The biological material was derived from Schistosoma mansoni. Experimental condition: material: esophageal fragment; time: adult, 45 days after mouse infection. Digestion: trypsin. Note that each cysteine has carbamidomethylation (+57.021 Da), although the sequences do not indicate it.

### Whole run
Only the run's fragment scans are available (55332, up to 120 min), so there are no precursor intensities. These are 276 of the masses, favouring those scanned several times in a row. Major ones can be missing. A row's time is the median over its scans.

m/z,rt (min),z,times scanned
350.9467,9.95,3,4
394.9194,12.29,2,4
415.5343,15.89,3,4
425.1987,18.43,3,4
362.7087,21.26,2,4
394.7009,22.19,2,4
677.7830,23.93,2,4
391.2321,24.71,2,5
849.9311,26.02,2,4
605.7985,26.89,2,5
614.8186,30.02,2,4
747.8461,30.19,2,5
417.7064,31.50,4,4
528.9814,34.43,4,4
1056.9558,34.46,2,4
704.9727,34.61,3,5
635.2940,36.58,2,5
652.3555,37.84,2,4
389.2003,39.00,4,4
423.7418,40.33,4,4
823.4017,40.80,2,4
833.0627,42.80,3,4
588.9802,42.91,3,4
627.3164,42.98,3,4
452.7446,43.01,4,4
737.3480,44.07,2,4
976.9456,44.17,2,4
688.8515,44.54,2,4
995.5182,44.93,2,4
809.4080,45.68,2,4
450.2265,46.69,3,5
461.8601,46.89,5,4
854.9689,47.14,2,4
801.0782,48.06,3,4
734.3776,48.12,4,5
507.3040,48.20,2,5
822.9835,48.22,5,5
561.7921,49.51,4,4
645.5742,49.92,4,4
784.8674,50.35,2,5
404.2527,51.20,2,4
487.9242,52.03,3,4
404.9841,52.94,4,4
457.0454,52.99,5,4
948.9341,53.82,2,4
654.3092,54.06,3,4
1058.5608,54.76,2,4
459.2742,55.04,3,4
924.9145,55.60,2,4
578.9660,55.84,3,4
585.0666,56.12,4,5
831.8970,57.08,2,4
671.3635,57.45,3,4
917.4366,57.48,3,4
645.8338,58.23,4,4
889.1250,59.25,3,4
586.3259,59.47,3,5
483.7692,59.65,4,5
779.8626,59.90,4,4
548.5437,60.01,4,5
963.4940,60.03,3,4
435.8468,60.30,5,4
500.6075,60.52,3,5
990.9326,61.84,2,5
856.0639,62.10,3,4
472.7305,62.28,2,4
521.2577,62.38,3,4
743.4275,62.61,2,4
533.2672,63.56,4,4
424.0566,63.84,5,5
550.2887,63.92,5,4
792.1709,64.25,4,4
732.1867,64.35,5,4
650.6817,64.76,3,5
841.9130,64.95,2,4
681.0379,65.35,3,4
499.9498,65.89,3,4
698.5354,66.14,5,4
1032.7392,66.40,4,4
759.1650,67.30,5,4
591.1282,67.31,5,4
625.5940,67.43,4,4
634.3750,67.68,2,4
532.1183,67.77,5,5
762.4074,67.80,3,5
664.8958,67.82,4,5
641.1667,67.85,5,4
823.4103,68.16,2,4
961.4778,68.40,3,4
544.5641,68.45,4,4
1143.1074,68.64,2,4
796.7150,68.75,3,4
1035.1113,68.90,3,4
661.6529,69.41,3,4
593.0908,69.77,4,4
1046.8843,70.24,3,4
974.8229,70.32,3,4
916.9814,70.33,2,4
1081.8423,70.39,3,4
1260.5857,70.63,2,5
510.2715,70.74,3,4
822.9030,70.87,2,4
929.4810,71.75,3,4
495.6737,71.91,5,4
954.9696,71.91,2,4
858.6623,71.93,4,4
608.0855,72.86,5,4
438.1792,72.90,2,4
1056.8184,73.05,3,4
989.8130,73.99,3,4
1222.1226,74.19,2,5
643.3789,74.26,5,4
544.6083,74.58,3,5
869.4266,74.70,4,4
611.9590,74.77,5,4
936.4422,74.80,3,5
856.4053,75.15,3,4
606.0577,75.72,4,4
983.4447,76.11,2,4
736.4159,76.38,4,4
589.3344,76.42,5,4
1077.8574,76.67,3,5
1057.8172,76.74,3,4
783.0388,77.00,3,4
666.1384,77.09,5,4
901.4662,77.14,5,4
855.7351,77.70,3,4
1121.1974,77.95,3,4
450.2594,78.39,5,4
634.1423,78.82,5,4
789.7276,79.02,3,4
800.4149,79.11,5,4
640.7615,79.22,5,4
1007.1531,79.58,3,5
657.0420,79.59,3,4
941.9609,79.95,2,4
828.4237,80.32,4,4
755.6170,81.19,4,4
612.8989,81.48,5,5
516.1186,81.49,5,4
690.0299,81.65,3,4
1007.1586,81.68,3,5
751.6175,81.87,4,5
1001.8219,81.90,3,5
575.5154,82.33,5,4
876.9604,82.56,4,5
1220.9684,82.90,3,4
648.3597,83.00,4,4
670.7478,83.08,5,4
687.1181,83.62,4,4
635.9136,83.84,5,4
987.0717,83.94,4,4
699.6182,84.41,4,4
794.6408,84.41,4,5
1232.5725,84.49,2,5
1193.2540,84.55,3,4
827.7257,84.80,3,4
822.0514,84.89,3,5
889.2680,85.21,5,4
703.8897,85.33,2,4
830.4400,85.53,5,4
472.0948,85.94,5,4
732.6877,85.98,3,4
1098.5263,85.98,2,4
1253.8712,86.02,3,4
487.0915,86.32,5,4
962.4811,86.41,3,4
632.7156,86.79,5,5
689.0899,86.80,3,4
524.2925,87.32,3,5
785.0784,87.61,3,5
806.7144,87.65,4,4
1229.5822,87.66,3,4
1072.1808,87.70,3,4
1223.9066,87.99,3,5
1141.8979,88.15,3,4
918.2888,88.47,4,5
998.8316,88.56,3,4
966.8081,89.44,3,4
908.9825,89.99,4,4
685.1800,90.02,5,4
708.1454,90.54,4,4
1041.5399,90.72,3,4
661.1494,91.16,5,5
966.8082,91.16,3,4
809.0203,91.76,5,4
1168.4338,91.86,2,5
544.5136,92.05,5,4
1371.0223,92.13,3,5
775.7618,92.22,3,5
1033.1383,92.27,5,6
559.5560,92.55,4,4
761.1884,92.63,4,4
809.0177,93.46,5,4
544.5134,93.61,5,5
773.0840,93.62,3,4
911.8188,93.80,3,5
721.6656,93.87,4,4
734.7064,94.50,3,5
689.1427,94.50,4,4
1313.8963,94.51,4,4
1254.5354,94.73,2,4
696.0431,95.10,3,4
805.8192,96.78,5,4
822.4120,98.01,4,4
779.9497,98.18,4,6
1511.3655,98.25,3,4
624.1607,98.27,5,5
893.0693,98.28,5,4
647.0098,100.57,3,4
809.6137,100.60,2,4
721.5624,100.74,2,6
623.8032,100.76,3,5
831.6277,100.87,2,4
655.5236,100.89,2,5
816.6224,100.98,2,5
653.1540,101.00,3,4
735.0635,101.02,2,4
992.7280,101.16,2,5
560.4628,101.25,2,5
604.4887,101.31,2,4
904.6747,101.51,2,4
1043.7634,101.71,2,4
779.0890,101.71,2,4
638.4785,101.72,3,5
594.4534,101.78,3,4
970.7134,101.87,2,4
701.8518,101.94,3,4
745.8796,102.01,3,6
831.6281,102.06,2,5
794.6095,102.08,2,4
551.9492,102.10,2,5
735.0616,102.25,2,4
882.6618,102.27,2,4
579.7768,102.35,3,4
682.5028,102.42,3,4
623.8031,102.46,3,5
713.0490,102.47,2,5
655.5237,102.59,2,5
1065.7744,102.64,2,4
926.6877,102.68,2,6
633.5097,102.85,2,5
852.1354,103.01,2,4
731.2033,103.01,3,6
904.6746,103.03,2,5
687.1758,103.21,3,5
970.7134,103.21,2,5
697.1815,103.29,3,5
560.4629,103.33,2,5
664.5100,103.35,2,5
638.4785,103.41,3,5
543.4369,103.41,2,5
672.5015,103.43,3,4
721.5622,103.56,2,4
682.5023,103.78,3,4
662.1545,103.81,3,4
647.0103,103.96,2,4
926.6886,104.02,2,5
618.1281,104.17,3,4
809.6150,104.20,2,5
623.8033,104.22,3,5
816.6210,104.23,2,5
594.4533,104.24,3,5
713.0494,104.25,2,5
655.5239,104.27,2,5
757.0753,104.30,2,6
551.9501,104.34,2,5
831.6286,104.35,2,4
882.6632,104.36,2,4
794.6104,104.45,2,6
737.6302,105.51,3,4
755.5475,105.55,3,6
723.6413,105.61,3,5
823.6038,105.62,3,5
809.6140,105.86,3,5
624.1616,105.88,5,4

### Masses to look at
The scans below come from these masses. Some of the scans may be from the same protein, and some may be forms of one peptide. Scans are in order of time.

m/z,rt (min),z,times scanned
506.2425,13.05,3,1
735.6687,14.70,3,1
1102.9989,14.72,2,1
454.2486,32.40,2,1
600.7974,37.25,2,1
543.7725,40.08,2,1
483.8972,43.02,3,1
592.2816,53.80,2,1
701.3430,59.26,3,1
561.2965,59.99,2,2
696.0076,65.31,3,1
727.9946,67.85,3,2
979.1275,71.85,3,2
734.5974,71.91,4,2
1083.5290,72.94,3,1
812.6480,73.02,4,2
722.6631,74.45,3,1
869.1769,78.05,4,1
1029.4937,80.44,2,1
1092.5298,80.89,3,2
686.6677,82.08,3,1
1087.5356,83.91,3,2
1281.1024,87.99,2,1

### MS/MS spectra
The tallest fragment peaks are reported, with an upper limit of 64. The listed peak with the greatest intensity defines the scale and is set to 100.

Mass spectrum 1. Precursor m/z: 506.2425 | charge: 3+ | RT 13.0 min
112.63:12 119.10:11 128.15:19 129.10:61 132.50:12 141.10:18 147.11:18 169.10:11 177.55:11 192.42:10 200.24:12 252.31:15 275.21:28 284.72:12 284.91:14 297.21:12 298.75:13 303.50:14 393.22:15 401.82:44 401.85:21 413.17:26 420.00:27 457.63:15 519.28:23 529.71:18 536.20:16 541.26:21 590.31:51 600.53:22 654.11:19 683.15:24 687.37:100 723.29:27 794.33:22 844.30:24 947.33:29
Matched peaks:
147.11 → y1
275.21 → y2
519.28 → y4
590.31 → y5
687.37 → y6
129.10 → y1-H2O
413.17 → int(PAED)
541.26 → int(PAEDK)
Best hit: EKEEDAGAPAEDKK
Estimated probability: 0.90
Protein: Myosin regulatory light chain, putative (G4LUD9)

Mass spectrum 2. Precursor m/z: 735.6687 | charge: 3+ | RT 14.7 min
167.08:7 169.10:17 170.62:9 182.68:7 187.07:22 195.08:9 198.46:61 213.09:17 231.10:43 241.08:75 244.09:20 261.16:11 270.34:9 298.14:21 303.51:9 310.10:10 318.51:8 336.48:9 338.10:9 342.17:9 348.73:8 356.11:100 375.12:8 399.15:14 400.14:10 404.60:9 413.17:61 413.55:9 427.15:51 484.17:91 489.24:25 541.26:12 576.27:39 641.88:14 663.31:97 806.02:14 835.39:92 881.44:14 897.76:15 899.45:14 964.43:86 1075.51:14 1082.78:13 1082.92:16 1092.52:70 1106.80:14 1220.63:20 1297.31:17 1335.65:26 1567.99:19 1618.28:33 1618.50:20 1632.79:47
Matched peaks:
261.16 → y3
489.24 → y7
576.27 → y8
663.31 → y9
835.39 → y11
964.43 → y12
1092.52 → y13
1220.63 → y14
1335.65 → y15
1632.79 → y18
1075.51 → y13-NH3
241.08 → b2-H2O
356.11 → b3-H2O
427.15 → b4-H2O
484.17 → b5-H2O
231.10 → a2
169.10 → int(AP)
187.07 → int(DA)
244.09 → int(DAG)
298.14 → int(PAE)
413.17 → int(PAED)
541.26 → int(PAEDK)
Best hit: EEDAGAPAEDKKETASSGGGGGGK
Estimated probability: 0.90
Protein: Myosin regulatory light chain, putative (G4LUD9)

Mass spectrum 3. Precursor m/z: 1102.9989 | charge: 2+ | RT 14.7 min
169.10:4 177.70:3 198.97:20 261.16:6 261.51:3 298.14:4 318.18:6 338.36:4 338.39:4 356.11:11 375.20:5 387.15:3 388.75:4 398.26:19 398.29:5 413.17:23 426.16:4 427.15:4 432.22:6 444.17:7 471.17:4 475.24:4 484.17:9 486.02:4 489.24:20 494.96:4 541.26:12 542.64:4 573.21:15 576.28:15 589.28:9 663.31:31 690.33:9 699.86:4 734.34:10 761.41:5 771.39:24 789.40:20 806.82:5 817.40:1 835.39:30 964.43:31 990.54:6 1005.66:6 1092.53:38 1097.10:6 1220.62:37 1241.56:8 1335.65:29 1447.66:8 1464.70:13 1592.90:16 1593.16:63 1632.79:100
The same neutral mass as scan 2, at another charge and at about the same time. Shared peaks include that scan's y8, y9, y11, y12, y13, y14, y15 and y18.
Matched peaks:
261.16 → y3
318.18 → y4
375.20 → y5
432.22 → y6
489.24 → y7
576.28 → y8
663.31 → y9
734.34 → y10
835.39 → y11
964.43 → y12
1092.53 → y13
1220.62 → y14
1335.65 → y15
1464.70 → y16
1632.79 → y18
573.21 → b6
1241.56 → b12
1447.66 → y16-NH3
356.11 → b3-H2O
427.15 → b4-H2O
484.17 → b5-H2O
169.10 → int(AP)
298.14 → int(PAE)
413.17 → int(PAED)
541.26 → int(PAEDK)
Best hit: EEDAGAPAEDKKETASSGGGGGGK
Estimated probability: 0.99
Protein: Myosin regulatory light chain, putative (G4LUD9)

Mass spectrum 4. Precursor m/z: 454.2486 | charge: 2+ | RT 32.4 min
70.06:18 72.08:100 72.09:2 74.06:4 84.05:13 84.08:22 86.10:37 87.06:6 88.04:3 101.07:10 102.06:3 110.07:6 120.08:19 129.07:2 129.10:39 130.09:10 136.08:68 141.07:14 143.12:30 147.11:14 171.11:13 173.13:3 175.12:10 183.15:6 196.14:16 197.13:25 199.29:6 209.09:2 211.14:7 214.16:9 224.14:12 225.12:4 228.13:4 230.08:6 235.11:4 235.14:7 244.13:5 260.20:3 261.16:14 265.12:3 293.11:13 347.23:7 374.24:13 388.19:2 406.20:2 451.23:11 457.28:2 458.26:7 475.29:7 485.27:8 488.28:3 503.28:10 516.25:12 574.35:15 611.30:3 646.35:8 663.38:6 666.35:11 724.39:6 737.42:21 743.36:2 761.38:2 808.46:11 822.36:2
Matched peaks:
147.11 → y1
261.16 → y2
374.24 → y3
503.28 → y4
666.35 → y5
761.38 → b6
129.10 → y1-H2O
130.09 → y1-NH3
244.13 → y2-NH3
485.27 → y4-H2O
224.14 → b2-H2O
225.12 → b2-NH3
388.19 → b3-NH3
516.25 → b4-H2O
101.07 → a1
214.16 → a2
406.20 → int(LYE)
84.05 → imm E-H2O
84.08 → imm K-NH3
86.10 → imm L/I
87.06 → imm N
102.06 → imm E
136.08 → imm Y
Best hit: QLYELNK
Estimated probability: 0.99
Protein: E2 ubiquitin-conjugating enzyme (G4V624)

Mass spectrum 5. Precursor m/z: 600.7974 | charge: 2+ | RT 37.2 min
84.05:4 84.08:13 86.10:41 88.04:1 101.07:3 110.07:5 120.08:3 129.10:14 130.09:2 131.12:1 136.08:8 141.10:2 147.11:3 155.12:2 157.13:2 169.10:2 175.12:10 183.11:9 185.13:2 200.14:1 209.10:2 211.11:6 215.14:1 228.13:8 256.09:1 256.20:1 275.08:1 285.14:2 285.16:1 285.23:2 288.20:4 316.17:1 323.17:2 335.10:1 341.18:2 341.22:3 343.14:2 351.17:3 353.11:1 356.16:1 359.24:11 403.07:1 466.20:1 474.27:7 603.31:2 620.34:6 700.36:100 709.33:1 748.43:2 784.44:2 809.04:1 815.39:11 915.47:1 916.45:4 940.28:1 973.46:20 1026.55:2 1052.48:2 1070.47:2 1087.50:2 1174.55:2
Matched peaks:
175.12 → y1
288.20 → y2
359.24 → y3
474.27 → y4
603.31 → y5
700.36 → y6
815.39 → y7
916.45 → y8
973.46 → y9
1087.50 → y10
228.13 → b2
285.16 → b3
1070.47 → y10-NH3
211.11 → b2-NH3
200.14 → a2
157.13 → int(AL-CO)
185.13 → int(AL)
84.05 → imm E-H2O
86.10 → imm L/I
88.04 → imm D
Best hit: LNGTDPEDALR
Estimated probability: 0.99
Protein: Myosin regulatory light chain, putative (G4LUD9)

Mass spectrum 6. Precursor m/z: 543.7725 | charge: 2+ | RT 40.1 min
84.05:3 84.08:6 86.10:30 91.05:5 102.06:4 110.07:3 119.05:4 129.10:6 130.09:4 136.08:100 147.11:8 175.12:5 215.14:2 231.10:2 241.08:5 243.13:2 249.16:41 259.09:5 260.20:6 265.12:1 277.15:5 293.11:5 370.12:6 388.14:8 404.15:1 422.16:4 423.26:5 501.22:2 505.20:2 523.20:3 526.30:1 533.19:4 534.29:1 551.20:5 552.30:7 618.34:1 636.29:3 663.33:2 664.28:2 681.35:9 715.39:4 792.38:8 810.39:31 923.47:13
Matched peaks:
147.11 → y1
260.20 → y2
423.26 → y3
552.30 → y4
681.35 → y5
810.39 → y6
923.47 → y7
277.15 → b2
664.28 → b5
129.10 → y1-H2O
130.09 → y1-NH3
534.29 → y4-H2O
663.33 → y5-H2O
792.38 → y6-H2O
249.16 → a2
636.29 → a5
215.14 → int(LE-CO)
231.10 → int(EE-CO)
241.08 → int(EE-H2O)
243.13 → int(LE)
259.09 → int(EE)
265.12 → int(EY-CO)
293.11 → int(EY)
370.12 → int(EEE-H2O)
388.14 → int(EEE)
404.15 → int(EEY-H2O)
422.16 → int(EEY)
501.22 → int(LEEE)
551.20 → int(EEEY)
84.05 → imm E-H2O
84.08 → imm K-NH3
86.10 → imm L/I
102.06 → imm E
136.08 → imm Y
Best hit: YLEEEYIK
Estimated probability: 0.99
Protein: Myosin regulatory light chain, putative (G4LUD9)

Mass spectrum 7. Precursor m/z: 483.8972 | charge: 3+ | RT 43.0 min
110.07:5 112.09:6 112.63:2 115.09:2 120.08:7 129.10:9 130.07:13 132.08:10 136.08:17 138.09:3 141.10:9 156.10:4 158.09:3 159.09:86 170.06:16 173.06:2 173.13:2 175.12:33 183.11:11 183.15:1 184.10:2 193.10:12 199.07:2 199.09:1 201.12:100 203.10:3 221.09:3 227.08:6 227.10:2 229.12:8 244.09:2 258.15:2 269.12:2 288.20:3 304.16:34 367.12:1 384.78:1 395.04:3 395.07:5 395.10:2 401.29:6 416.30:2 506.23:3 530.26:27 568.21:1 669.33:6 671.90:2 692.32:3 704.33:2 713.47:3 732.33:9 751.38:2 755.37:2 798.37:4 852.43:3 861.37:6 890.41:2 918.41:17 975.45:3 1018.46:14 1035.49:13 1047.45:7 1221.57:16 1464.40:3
Matched peaks:
175.12 → y1
304.16 → y2
530.26 → y4
1035.49 → y8
1221.57 → y9
229.12 → b2
158.09 → y1-NH3
669.33 → y5-NH3
798.37 → y6-NH3
1018.46 → y8-NH3
201.12 → a2
193.10 → int(GY-CO)
221.09 → int(GY)
227.10 → int(PE)
506.23 → int(GYER)
112.09 → imm R-NH3
136.08 → imm Y
159.09 → imm W
Best hit: DLWGYERPEER
Estimated probability: 0.99
Protein: E2 ubiquitin-conjugating enzyme (G4V624)

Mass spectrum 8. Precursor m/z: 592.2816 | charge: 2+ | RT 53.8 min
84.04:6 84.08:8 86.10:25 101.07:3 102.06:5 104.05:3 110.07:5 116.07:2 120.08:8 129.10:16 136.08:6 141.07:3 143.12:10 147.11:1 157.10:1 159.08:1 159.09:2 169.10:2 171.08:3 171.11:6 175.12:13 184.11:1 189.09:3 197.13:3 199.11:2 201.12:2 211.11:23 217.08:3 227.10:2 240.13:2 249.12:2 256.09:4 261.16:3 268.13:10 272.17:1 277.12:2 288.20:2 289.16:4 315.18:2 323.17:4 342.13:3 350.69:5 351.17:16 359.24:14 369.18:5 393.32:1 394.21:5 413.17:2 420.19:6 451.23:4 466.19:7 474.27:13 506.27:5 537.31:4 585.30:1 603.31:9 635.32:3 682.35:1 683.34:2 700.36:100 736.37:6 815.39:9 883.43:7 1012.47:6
Relative to scan 5, this peptide measures about 17.03 Da lighter. The peaks in common include that scan's y1, y2, y3, y4, y5, y6 and y7. Moved by the same mass: that scan's b2 to 211.11, b3 to 268.13.
Matched peaks:
175.12 → y1
288.20 → y2
359.24 → y3
474.27 → y4
603.31 → y5
700.36 → y6
350.69 → y6 2+
815.39 → y7
211.11 → b2
268.13 → b3
369.18 → b4
585.30 → y5-H2O
682.35 → y6-H2O
683.34 → y6-NH3
351.17 → b4-H2O
466.19 → b5-H2O
240.13 → a3
141.07 → int(GT-H2O)
159.08 → int(GT)
189.09 → int(TD-CO)
199.11 → int(PE-CO)
217.08 → int(TD)
227.10 → int(PE)
256.09 → int(N(-17.03)GT)
342.13 → int(DPE)
413.17 → int(PEDA)
84.04 → imm E-H2O
86.10 → imm L/I
102.06 → imm E
Best hit: LN(-17.03)GTDPEDALR
Estimated probability: 0.75
Protein: Myosin regulatory light chain, putative (G4LUD9), if the peptide is right

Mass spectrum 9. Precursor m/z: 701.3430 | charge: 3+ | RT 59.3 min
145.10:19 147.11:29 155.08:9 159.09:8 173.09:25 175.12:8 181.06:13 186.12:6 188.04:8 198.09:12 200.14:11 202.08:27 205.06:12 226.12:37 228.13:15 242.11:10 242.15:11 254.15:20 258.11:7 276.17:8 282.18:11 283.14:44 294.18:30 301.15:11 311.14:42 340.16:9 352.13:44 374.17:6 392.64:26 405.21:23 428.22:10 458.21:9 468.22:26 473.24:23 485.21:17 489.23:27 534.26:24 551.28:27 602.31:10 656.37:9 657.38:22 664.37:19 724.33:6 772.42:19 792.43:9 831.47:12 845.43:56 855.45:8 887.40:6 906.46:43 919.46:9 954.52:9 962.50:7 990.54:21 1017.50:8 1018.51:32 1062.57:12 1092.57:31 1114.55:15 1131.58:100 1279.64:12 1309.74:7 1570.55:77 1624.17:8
Matched peaks:
147.11 → y1
294.18 → y2
551.28 → y4
664.37 → y5
792.43 → y6
906.46 → y7
1131.58 → y9
173.09 → b2
374.17 → b4
473.24 → b5
405.21 → y3-H2O
534.26 → y4-NH3
1017.50 → y8-NH3
1114.55 → y9-NH3
155.08 → b2-H2O
242.11 → b3-H2O
145.10 → a2
301.15 → int(SNV)
340.16 → int(PQN)
352.13 → int(FGM(+15.99))
468.22 → int(PQNQ)
Best hit: ATSNVFGM(+15.99)FPQNQIQEFK
Estimated probability: 0.90
Protein: Myosin regulatory light chain, putative (G4LUD9)

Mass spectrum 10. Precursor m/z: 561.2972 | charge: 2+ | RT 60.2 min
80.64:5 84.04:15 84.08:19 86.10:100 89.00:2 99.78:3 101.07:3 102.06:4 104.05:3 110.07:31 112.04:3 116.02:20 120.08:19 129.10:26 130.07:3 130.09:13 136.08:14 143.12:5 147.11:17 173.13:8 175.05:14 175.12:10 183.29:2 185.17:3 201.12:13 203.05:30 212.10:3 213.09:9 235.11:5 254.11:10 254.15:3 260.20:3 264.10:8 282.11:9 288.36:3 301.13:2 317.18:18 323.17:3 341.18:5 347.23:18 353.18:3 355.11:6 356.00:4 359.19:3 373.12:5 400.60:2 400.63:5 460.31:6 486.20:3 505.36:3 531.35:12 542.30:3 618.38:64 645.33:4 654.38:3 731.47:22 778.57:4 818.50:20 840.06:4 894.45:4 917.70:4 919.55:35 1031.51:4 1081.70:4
Matched peaks:
147.11 → y1
260.20 → y2
347.23 → y3
460.31 → y4
531.35 → y5
618.38 → y6
731.47 → y7
818.50 → y8
919.55 → y9
203.05 → b1
129.10 → y1-H2O
130.09 → y1-NH3
373.12 → b3-H2O
486.20 → b4-H2O
175.05 → a1
173.13 → int(SL-CO)
201.12 → int(SL)
359.19 → int(SLSA)
84.08 → imm K-NH3
86.10 → imm L/I
Best hit: (+42.01)-CTSLSALSLK
Estimated probability: 0.99
Protein: E2 ubiquitin-conjugating enzyme (G4V624)

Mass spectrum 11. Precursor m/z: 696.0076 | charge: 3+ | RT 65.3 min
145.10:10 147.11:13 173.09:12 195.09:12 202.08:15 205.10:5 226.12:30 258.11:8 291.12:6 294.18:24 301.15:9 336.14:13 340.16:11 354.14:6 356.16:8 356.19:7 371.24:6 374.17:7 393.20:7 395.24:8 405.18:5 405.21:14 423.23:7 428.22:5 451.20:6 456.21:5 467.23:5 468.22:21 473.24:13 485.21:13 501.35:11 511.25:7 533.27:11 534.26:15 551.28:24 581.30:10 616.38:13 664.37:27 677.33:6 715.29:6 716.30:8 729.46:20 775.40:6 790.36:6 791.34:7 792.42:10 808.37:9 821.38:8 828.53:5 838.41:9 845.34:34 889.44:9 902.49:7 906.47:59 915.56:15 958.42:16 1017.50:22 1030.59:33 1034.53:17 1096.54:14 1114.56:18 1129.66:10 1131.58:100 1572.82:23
Against scan 9, this peptide measures about 16.01 Da lighter. Shared peaks include scan 9's b5, y1, y2, y4, y5, y6, y7 and y9.
Matched peaks:
147.11 → y1
294.18 → y2
423.23 → y3
551.28 → y4
664.37 → y5
792.42 → y6
906.47 → y7
1034.53 → y8
1131.58 → y9
173.09 → b2
374.17 → b4
473.24 → b5
677.33 → b7
808.37 → b8
405.21 → y3-H2O
533.27 → y4-H2O
534.26 → y4-NH3
775.40 → y6-NH3
889.44 → y7-NH3
1017.50 → y8-NH3
1114.56 → y9-NH3
356.16 → b4-H2O
456.21 → b5-NH3
790.36 → b8-H2O
791.34 → b8-NH3
145.10 → a2
202.08 → int(SN)
205.10 → int(FG)
226.12 → int(PQ)
258.11 → int(QE)
301.15 → int(SNV)
336.14 → int(FGM)
340.16 → int(PQN)
356.19 → int(NQI)
405.18 → int(QEF)
468.22 → int(PQNQ)
581.30 → int(PQNQI)
Best hit: ATSNVFGMFPQNQIQEFK
Estimated probability: 0.99
Protein: Myosin regulatory light chain, putative (G4LUD9)
Apparently also in the isolation window: GHYTEGAELVDSVLDVVRK, charge 3, m/z 696.36; its peaks: b2 195.09, y4 501.35, y5 616.38, b7 716.30, y6 729.46, y7 828.53, b8 845.34, y8 915.56, b9 958.42, y9 1030.59, y10 1129.66

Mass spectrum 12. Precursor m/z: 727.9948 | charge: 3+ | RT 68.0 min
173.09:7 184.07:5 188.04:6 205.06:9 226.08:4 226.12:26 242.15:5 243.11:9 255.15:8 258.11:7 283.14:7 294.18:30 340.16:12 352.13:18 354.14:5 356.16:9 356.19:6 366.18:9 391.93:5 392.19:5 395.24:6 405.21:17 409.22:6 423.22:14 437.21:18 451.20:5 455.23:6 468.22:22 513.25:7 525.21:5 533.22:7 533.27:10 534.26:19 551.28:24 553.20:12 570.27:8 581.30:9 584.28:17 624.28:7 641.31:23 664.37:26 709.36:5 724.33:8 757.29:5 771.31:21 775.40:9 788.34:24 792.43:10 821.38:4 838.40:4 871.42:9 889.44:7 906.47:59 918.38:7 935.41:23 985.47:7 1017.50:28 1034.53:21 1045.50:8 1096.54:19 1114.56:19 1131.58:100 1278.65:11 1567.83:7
Compared with scan 9, the neutral mass is about 79.96 Da heavier. Recurring here: scan 9's b2, y2, y4, y5, y6, y7 and y9. Moved by the same mass: that scan's b5 to 553.20.
Matched peaks:
294.18 → y2
423.22 → y3
551.28 → y4
664.37 → y5
792.43 → y6
906.47 → y7
1034.53 → y8
1131.58 → y9
1278.65 → y10
173.09 → b2
553.20 → b5
757.29 → b7
405.21 → y3-H2O
533.27 → y4-H2O
534.26 → y4-NH3
775.40 → y6-NH3
889.44 → y7-NH3
1017.50 → y8-NH3
1114.56 → y9-NH3
356.16 → b4-H3PO4
455.23 → b5-H3PO4
525.21 → a5
205.06 → int(GM(+15.99))
226.12 → int(PQ)
242.15 → int(QI)
243.11 → int(QN)
258.11 → int(QE)
340.16 → int(PQN)
352.13 → int(FGM(+15.99))
468.22 → int(PQNQ)
581.30 → int(PQNQI)
709.36 → int(PQNQIQ)
Best hit: ATS(+79.97)NVFGM(+15.99)FPQNQIQEFK
Estimated probability: 0.95
Protein: Myosin regulatory light chain, putative (G4LUD9)

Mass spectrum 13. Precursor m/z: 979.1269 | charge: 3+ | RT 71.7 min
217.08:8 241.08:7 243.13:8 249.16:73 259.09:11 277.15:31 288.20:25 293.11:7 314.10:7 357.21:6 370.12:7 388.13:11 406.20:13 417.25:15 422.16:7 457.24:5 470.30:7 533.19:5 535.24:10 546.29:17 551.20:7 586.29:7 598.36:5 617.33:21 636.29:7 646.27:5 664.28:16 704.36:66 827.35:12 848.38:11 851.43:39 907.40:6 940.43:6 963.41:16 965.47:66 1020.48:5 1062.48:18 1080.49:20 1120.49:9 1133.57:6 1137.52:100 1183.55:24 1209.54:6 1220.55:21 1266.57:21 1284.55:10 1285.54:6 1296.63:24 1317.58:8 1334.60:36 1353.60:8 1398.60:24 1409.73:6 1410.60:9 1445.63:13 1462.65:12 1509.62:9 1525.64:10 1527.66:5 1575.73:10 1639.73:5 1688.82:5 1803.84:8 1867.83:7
Matched peaks:
288.20 → y2
417.25 → y3
546.29 → y4
617.33 → y5
704.36 → y6
851.43 → y7
965.47 → y8
1080.49 → y9
1137.52 → y10
1284.55 → y11
1398.60 → y12
1639.73 → y14
1867.83 → y16
277.15 → b2
406.20 → b3
535.24 → b4
664.28 → b5
827.35 → b6
940.43 → b7
1183.55 → b9
1296.63 → b10
1409.73 → b11
1062.48 → y9-H2O
1120.49 → y10-NH3
1220.55 → y11-CH4SO
1334.60 → y12-CH4SO
1462.65 → y13-CH4SO
1509.62 → y13-NH3
1575.73 → y14-CH4SO
1688.82 → y15-CH4SO
1803.84 → y16-CH4SO
646.27 → b5-H2O
249.16 → a2
636.29 → a5
241.08 → int(EE-H2O)
243.13 → int(LE)
259.09 → int(EE)
293.11 → int(EY)
357.21 → int(IKD)
370.12 → int(EEE-H2O)
388.13 → int(EEE)
422.16 → int(EEY)
470.30 → int(IKDL)
551.20 → int(EEEY)
Best hit: YLEEEYIKDLLQNM(+15.99)GDNFSAEEIR
Estimated probability: 0.99
Protein: Myosin regulatory light chain, putative (G4LUD9)
Apparently also in the isolation window: DTDTDGSGFVDFDEFYK, charge 2, m/z 979.40; its peaks: b2 217.08, y3 457.24, y4 586.29, y6 848.38, y7 963.41, y9 1209.54, y10 1266.57, y11 1353.60, y13 1525.64

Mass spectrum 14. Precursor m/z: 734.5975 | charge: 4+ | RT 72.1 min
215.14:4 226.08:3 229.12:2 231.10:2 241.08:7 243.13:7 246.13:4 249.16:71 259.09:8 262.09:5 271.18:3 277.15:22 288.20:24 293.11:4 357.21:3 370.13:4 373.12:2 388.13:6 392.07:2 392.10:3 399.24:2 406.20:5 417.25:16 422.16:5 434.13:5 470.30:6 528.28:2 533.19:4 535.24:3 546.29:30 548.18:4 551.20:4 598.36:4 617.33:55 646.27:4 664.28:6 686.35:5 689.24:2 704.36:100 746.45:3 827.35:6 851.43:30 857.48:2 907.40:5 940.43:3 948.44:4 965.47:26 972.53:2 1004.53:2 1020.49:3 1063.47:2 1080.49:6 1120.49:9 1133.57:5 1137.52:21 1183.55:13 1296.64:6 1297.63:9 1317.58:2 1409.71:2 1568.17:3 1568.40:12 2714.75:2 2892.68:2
The same neutral mass as scan 13, in a different charge state and at about the same time. Shared peaks include that scan's y3, y4, y5, y6, y7, y8, y9 and y10.
Matched peaks:
288.20 → y2
417.25 → y3
546.29 → y4
617.33 → y5
704.36 → y6
851.43 → y7
965.47 → y8
1080.49 → y9
1137.52 → y10
277.15 → b2
406.20 → b3
535.24 → b4
664.28 → b5
827.35 → b6
940.43 → b7
1183.55 → b9
1296.64 → b10
1409.71 → b11
271.18 → y2-NH3
399.24 → y3-H2O
528.28 → y4-H2O
686.35 → y6-H2O
948.44 → y8-NH3
1063.47 → y9-NH3
1120.49 → y10-NH3
646.27 → b5-H2O
249.16 → a2
215.14 → int(LE-CO)
229.12 → int(DL)
231.10 → int(EE-CO)
241.08 → int(EE-H2O)
243.13 → int(LE)
259.09 → int(EE)
262.09 → int(NM(+15.99))
293.11 → int(EY)
357.21 → int(IKD)
370.13 → int(EEE-H2O)
388.13 → int(EEE)
422.16 → int(EEY)
434.13 → int(NM(+15.99)GD)
470.30 → int(IKDL)
551.20 → int(EEEY)
Best hit: YLEEEYIKDLLQNM(+15.99)GDNFSAEEIR
Estimated probability: 0.99
Protein: Myosin regulatory light chain, putative (G4LUD9)

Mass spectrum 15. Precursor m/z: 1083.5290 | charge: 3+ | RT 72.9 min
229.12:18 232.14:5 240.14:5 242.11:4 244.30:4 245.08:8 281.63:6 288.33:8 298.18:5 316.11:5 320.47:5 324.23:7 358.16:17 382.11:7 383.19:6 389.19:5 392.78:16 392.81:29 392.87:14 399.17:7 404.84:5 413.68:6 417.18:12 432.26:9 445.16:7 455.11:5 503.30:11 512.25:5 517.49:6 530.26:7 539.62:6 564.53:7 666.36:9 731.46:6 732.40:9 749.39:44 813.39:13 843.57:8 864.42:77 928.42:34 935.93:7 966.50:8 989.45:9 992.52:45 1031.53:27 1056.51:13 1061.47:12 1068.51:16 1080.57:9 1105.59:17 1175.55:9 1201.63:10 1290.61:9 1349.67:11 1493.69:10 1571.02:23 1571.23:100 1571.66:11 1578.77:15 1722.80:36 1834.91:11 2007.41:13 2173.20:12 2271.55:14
Matched peaks:
232.14 → y2
432.26 → y4
503.30 → y5
666.36 → y6
813.39 → y7
928.42 → y8
1056.51 → y9
1493.69 → b13
1834.91 → b16
749.39 → y7-CH4SO
864.42 → y8-CH4SO
992.52 → y9-CH4SO
1349.67 → y12-CH4SO
417.18 → b4-H2O
530.26 → b5-H2O
Best hit: EAFSLIDQNRDGFIDIEDLKDM(+15.99)YASLGR via the M+1 peak
Estimated probability: 0.85
Protein: Myosin regulatory light chain, putative (G4LUD9)

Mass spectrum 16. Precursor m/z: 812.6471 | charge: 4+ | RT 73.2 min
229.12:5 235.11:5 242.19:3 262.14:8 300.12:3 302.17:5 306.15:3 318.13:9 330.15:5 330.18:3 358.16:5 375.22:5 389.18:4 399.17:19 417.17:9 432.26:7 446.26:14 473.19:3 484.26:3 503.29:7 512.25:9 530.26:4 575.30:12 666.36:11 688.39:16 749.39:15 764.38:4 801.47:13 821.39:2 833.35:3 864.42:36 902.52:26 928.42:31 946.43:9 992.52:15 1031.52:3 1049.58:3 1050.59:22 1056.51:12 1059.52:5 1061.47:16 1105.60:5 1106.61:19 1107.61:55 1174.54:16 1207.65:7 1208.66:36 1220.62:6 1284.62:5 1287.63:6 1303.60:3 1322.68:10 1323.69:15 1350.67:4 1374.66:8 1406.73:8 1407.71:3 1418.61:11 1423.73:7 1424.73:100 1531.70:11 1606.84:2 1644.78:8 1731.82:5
Matched peaks:
432.26 → y4
503.29 → y5
666.36 → y6
928.42 → y8
1056.51 → y9
1284.62 → y11
821.39 → y14 2+
749.39 → y7-CH4SO
864.42 → y8-CH4SO
992.52 → y9-CH4SO
1105.60 → y10-CH4SO
1220.62 → y11-CH4SO
330.15 → b3-H2O
417.17 → b4-H2O
530.26 → b5-H2O
Best hit: EAFSLIDQNRDGFIDIEDLKDM(+15.99)YASLGR
Estimated probability: 0.90
Protein: Myosin regulatory light chain, putative (G4LUD9)
Apparently also in the isolation window: TVTDTGFTLLEALDK, charge 2, m/z 812.43; its peaks: y2 262.14, b3 302.17, y3 375.22, y4 446.26, y5 575.30, y6 688.39, y7 801.47, y8 902.52, y9 1049.58, y10 1106.61, y11 1207.65, y12 1322.68, y13 1423.73

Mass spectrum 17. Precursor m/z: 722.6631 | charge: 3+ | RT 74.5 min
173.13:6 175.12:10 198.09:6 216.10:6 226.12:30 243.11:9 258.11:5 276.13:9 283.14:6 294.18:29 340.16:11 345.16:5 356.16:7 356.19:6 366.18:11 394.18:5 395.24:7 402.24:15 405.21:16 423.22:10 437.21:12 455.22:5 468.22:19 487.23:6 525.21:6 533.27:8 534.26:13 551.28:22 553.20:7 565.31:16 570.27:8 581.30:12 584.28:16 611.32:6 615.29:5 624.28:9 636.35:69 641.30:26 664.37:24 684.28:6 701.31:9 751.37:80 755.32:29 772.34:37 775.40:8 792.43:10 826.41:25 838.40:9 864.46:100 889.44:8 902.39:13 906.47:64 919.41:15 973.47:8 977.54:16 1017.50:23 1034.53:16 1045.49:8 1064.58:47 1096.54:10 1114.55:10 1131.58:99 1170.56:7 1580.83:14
Relative to scan 12, the neutral mass is about 16.00 Da lighter. Recurring here: scan 12's y2, y3, y4, y5, y6, y7, y8 and y9.
Matched peaks:
294.18 → y2
423.22 → y3
551.28 → y4
664.37 → y5
792.43 → y6
906.47 → y7
1034.53 → y8
1131.58 → y9
553.20 → b5
405.21 → y3-H2O
533.27 → y4-H2O
534.26 → y4-NH3
775.40 → y6-NH3
889.44 → y7-NH3
1017.50 → y8-NH3
1114.55 → y9-NH3
356.16 → b4-H3PO4
455.22 → b5-H3PO4
525.21 → a5
340.16 → int(PQN)
356.19 → int(NQI)
468.22 → int(PQNQ)
487.23 → int(FPQN)
581.30 → int(PQNQI)
Best hit: ATS(+79.97)NVFGMFPQNQIQEFK
Estimated probability: 0.70
Could also be: AT(+79.97)SNVFGMFPQNQIQEFK - 0.25
Localization is not certain.
Protein: Myosin regulatory light chain, putative (G4LUD9)

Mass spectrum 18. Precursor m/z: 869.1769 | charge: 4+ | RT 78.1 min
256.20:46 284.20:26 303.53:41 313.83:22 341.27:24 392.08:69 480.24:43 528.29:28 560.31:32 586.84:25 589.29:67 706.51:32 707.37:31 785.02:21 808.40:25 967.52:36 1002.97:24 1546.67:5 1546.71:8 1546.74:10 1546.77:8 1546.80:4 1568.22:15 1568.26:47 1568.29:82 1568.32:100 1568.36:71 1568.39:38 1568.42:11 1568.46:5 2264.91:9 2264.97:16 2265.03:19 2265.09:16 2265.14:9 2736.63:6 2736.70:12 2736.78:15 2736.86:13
Matched peaks:
480.24 → y4
707.37 → y6
967.52 → y8
1546.74 → b13
Best hit: TPTDKELKEM(+15.99)LDESPGPLNFTM(+15.99)FINLFGEK
Estimated probability: 0.60
Protein: Myosin regulatory light chain, putative (G4LUD9), if the peptide is right

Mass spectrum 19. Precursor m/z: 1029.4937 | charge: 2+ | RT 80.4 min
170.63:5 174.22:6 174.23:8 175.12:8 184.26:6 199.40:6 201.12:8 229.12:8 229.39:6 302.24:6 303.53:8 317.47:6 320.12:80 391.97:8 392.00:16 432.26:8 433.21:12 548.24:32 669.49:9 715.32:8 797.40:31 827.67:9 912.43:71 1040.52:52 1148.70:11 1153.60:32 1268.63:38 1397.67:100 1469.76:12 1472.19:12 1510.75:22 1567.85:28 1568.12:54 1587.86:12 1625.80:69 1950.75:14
Matched peaks:
175.12 → y1
432.26 → y4
797.40 → y7
912.43 → y8
1040.52 → y9
1153.60 → y10
1268.63 → y11
1397.67 → y12
1510.75 → y13
1625.80 → y14
320.12 → b3
433.21 → b4
548.24 → b5
201.12 → int(SL)
229.12 → int(ID)
Best hit: DGFIDIEDLKDMYASLGR
Estimated probability: 0.99
Protein: Myosin regulatory light chain, putative (G4LUD9)

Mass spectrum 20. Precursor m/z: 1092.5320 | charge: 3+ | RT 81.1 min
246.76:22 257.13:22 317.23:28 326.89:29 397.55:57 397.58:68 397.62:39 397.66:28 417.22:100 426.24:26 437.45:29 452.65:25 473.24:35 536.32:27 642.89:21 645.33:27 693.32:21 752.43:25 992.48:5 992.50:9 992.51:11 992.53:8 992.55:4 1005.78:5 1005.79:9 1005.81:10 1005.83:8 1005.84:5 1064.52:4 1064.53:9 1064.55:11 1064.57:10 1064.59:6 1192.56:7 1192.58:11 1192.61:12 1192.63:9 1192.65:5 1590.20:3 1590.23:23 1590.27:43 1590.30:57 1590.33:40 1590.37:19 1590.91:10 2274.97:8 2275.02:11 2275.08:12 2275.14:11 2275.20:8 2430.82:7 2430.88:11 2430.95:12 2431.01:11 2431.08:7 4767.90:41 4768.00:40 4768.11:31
Matched peaks:
417.22 → y3
645.33 → y5
992.51 → y8
1192.61 → y10
473.24 → b5
Best hit: ATSNVFGM(+15.99)FPQNQIQEFKEAFSLIDQNR
Estimated probability: 0.60
Protein: Myosin regulatory light chain, putative (G4LUD9), if the peptide is right

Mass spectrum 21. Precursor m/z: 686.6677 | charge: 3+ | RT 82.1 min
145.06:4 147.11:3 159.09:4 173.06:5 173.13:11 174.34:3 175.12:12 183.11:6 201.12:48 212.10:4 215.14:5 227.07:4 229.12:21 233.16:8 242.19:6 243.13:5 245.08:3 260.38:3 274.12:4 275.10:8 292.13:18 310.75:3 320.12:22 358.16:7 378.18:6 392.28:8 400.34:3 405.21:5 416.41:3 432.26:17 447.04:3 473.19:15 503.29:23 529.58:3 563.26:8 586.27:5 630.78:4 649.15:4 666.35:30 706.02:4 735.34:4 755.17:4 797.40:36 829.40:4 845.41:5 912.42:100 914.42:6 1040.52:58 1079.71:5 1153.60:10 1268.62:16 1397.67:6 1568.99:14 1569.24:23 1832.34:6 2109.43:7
The same neutral mass as scan 19, in a different charge state, but 2 min later. The peaks in common include that scan's y1, y4, y7, y8, y9, y10, y11 and y12.
Matched peaks:
175.12 → y1
432.26 → y4
503.29 → y5
666.35 → y6
797.40 → y7
912.42 → y8
1040.52 → y9
1153.60 → y10
1268.62 → y11
1397.67 → y12
173.06 → b2
320.12 → b3
145.06 → a2
292.13 → a3
173.13 → int(SL-CO)
183.11 → int(SL-H2O)
201.12 → int(SL)
215.14 → int(IE-CO)
227.07 → int(ED-H2O)
229.12 → int(ID)
242.19 → int(LK)
243.13 → int(IE)
245.08 → int(ED)
358.16 → int(DIE)
473.19 → int(DIED)
Best hit: DGFIDIEDLKDMYASLGR
Estimated probability: 0.99
Protein: Myosin regulatory light chain, putative (G4LUD9)

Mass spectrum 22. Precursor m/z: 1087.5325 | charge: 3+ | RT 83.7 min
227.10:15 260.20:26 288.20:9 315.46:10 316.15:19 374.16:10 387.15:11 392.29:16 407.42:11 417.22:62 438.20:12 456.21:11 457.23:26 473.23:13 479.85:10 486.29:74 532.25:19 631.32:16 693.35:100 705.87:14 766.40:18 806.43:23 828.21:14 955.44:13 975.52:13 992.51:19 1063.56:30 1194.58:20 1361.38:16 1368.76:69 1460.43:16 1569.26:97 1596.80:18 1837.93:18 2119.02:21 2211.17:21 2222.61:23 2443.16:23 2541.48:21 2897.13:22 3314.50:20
Matched peaks:
417.22 → y3
532.25 → y4
992.51 → y8
1063.56 → y9
1596.80 → y13
1837.93 → y15
374.16 → b4
473.23 → b5
955.44 → b9
456.21 → b5-NH3
Best hit: ATSNVFGMFPQNQIQEFKEAFSLIDQNR via the M+1 peak
Estimated probability: 0.70
Could also be: ATSNVFGMFPQN(+0.98)QIQEFKEAFSLIDQNR - 0.10
A deamidated peptide is hard to tell from a heavier isotope of the unmodified one.
Protein: Myosin regulatory light chain, putative (G4LUD9), if the peptide is right

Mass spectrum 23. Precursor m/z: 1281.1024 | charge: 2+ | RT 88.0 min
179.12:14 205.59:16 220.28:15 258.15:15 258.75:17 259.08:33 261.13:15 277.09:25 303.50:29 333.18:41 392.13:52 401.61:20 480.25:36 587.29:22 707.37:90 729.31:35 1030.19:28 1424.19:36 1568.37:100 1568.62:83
Matched peaks:
333.18 → y3
480.25 → y4
707.37 → y6
277.09 → b2
258.15 → y2-H2O
259.08 → b2-H2O
Best hit: EM(+15.99)LDESPGPLNFTM(+15.99)FINLFGEK
Estimated probability: 0.60
Protein: Myosin regulatory light chain, putative (G4LUD9), if the peptide is right

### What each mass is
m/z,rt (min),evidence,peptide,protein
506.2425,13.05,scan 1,EKEEDAGAPAEDKK,"Myosin regulatory light chain, putative (G4LUD9)"
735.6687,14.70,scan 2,EEDAGAPAEDKKETASSGGGGGGK,"Myosin regulatory light chain, putative (G4LUD9)"
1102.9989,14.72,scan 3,EEDAGAPAEDKKETASSGGGGGGK,"Myosin regulatory light chain, putative (G4LUD9)"
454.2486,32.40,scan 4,QLYELNK,E2 ubiquitin-conjugating enzyme (G4V624)
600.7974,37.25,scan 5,LNGTDPEDALR,"Myosin regulatory light chain, putative (G4LUD9)"
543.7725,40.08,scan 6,YLEEEYIK,"Myosin regulatory light chain, putative (G4LUD9)"
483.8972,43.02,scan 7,DLWGYERPEER,E2 ubiquitin-conjugating enzyme (G4V624)
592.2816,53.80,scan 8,LN(-17.03)GTDPEDALR (uncertain),"Myosin regulatory light chain, putative (G4LUD9), if the peptide is right"
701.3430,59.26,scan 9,ATSNVFGM(+15.99)FPQNQIQEFK,"Myosin regulatory light chain, putative (G4LUD9)"
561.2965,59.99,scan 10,(+42.01)-CTSLSALSLK,E2 ubiquitin-conjugating enzyme (G4V624)
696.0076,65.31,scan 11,ATSNVFGMFPQNQIQEFK,"Myosin regulatory light chain, putative (G4LUD9)"
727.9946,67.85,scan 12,ATS(+79.97)NVFGM(+15.99)FPQNQIQEFK,"Myosin regulatory light chain, putative (G4LUD9)"
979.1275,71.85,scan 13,YLEEEYIKDLLQNM(+15.99)GDNFSAEEIR,"Myosin regulatory light chain, putative (G4LUD9)"
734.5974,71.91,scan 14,YLEEEYIKDLLQNM(+15.99)GDNFSAEEIR,"Myosin regulatory light chain, putative (G4LUD9)"
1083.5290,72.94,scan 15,EAFSLIDQNRDGFIDIEDLKDM(+15.99)YASLGR via the M+1 peak,"Myosin regulatory light chain, putative (G4LUD9)"
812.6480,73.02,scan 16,EAFSLIDQNRDGFIDIEDLKDM(+15.99)YASLGR,"Myosin regulatory light chain, putative (G4LUD9)"
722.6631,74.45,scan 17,ATS(+79.97)NVFGMFPQNQIQEFK (site uncertain),"Myosin regulatory light chain, putative (G4LUD9)"
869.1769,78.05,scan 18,TPTDKELKEM(+15.99)LDESPGPLNFTM(+15.99)FINLFGEK (uncertain),"Myosin regulatory light chain, putative (G4LUD9), if the peptide is right"
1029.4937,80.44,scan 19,DGFIDIEDLKDMYASLGR,"Myosin regulatory light chain, putative (G4LUD9)"
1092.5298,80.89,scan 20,ATSNVFGM(+15.99)FPQNQIQEFKEAFSLIDQNR (uncertain),"Myosin regulatory light chain, putative (G4LUD9), if the peptide is right"
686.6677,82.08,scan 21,DGFIDIEDLKDMYASLGR,"Myosin regulatory light chain, putative (G4LUD9)"
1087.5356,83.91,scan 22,ATSNVFGMFPQNQIQEFKEAFSLIDQNR via the M+1 peak (uncertain),"Myosin regulatory light chain, putative (G4LUD9), if the peptide is right"
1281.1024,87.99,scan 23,EM(+15.99)LDESPGPLNFTM(+15.99)FINLFGEK (uncertain),"Myosin regulatory light chain, putative (G4LUD9), if the peptide is right"

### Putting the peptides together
- Scans 1, 2, 3, 5, 6, 9, 11, 12, 13, 14, 15, 16, 17, 19 and 21: 8 peptides of Myosin regulatory light chain, putative (G4LUD9). These scans cover residues 19-44, 49-94, 125-135 and 148-171 of its 200 residues. Scans 8, 18, 20, 22 and 23 may belong here too.
- Scans 4, 7 and 10: 3 peptides of E2 ubiquitin-conjugating enzyme (G4V624). These scans cover residues 2-11, 13-19 and 100-110 of its 168 residues.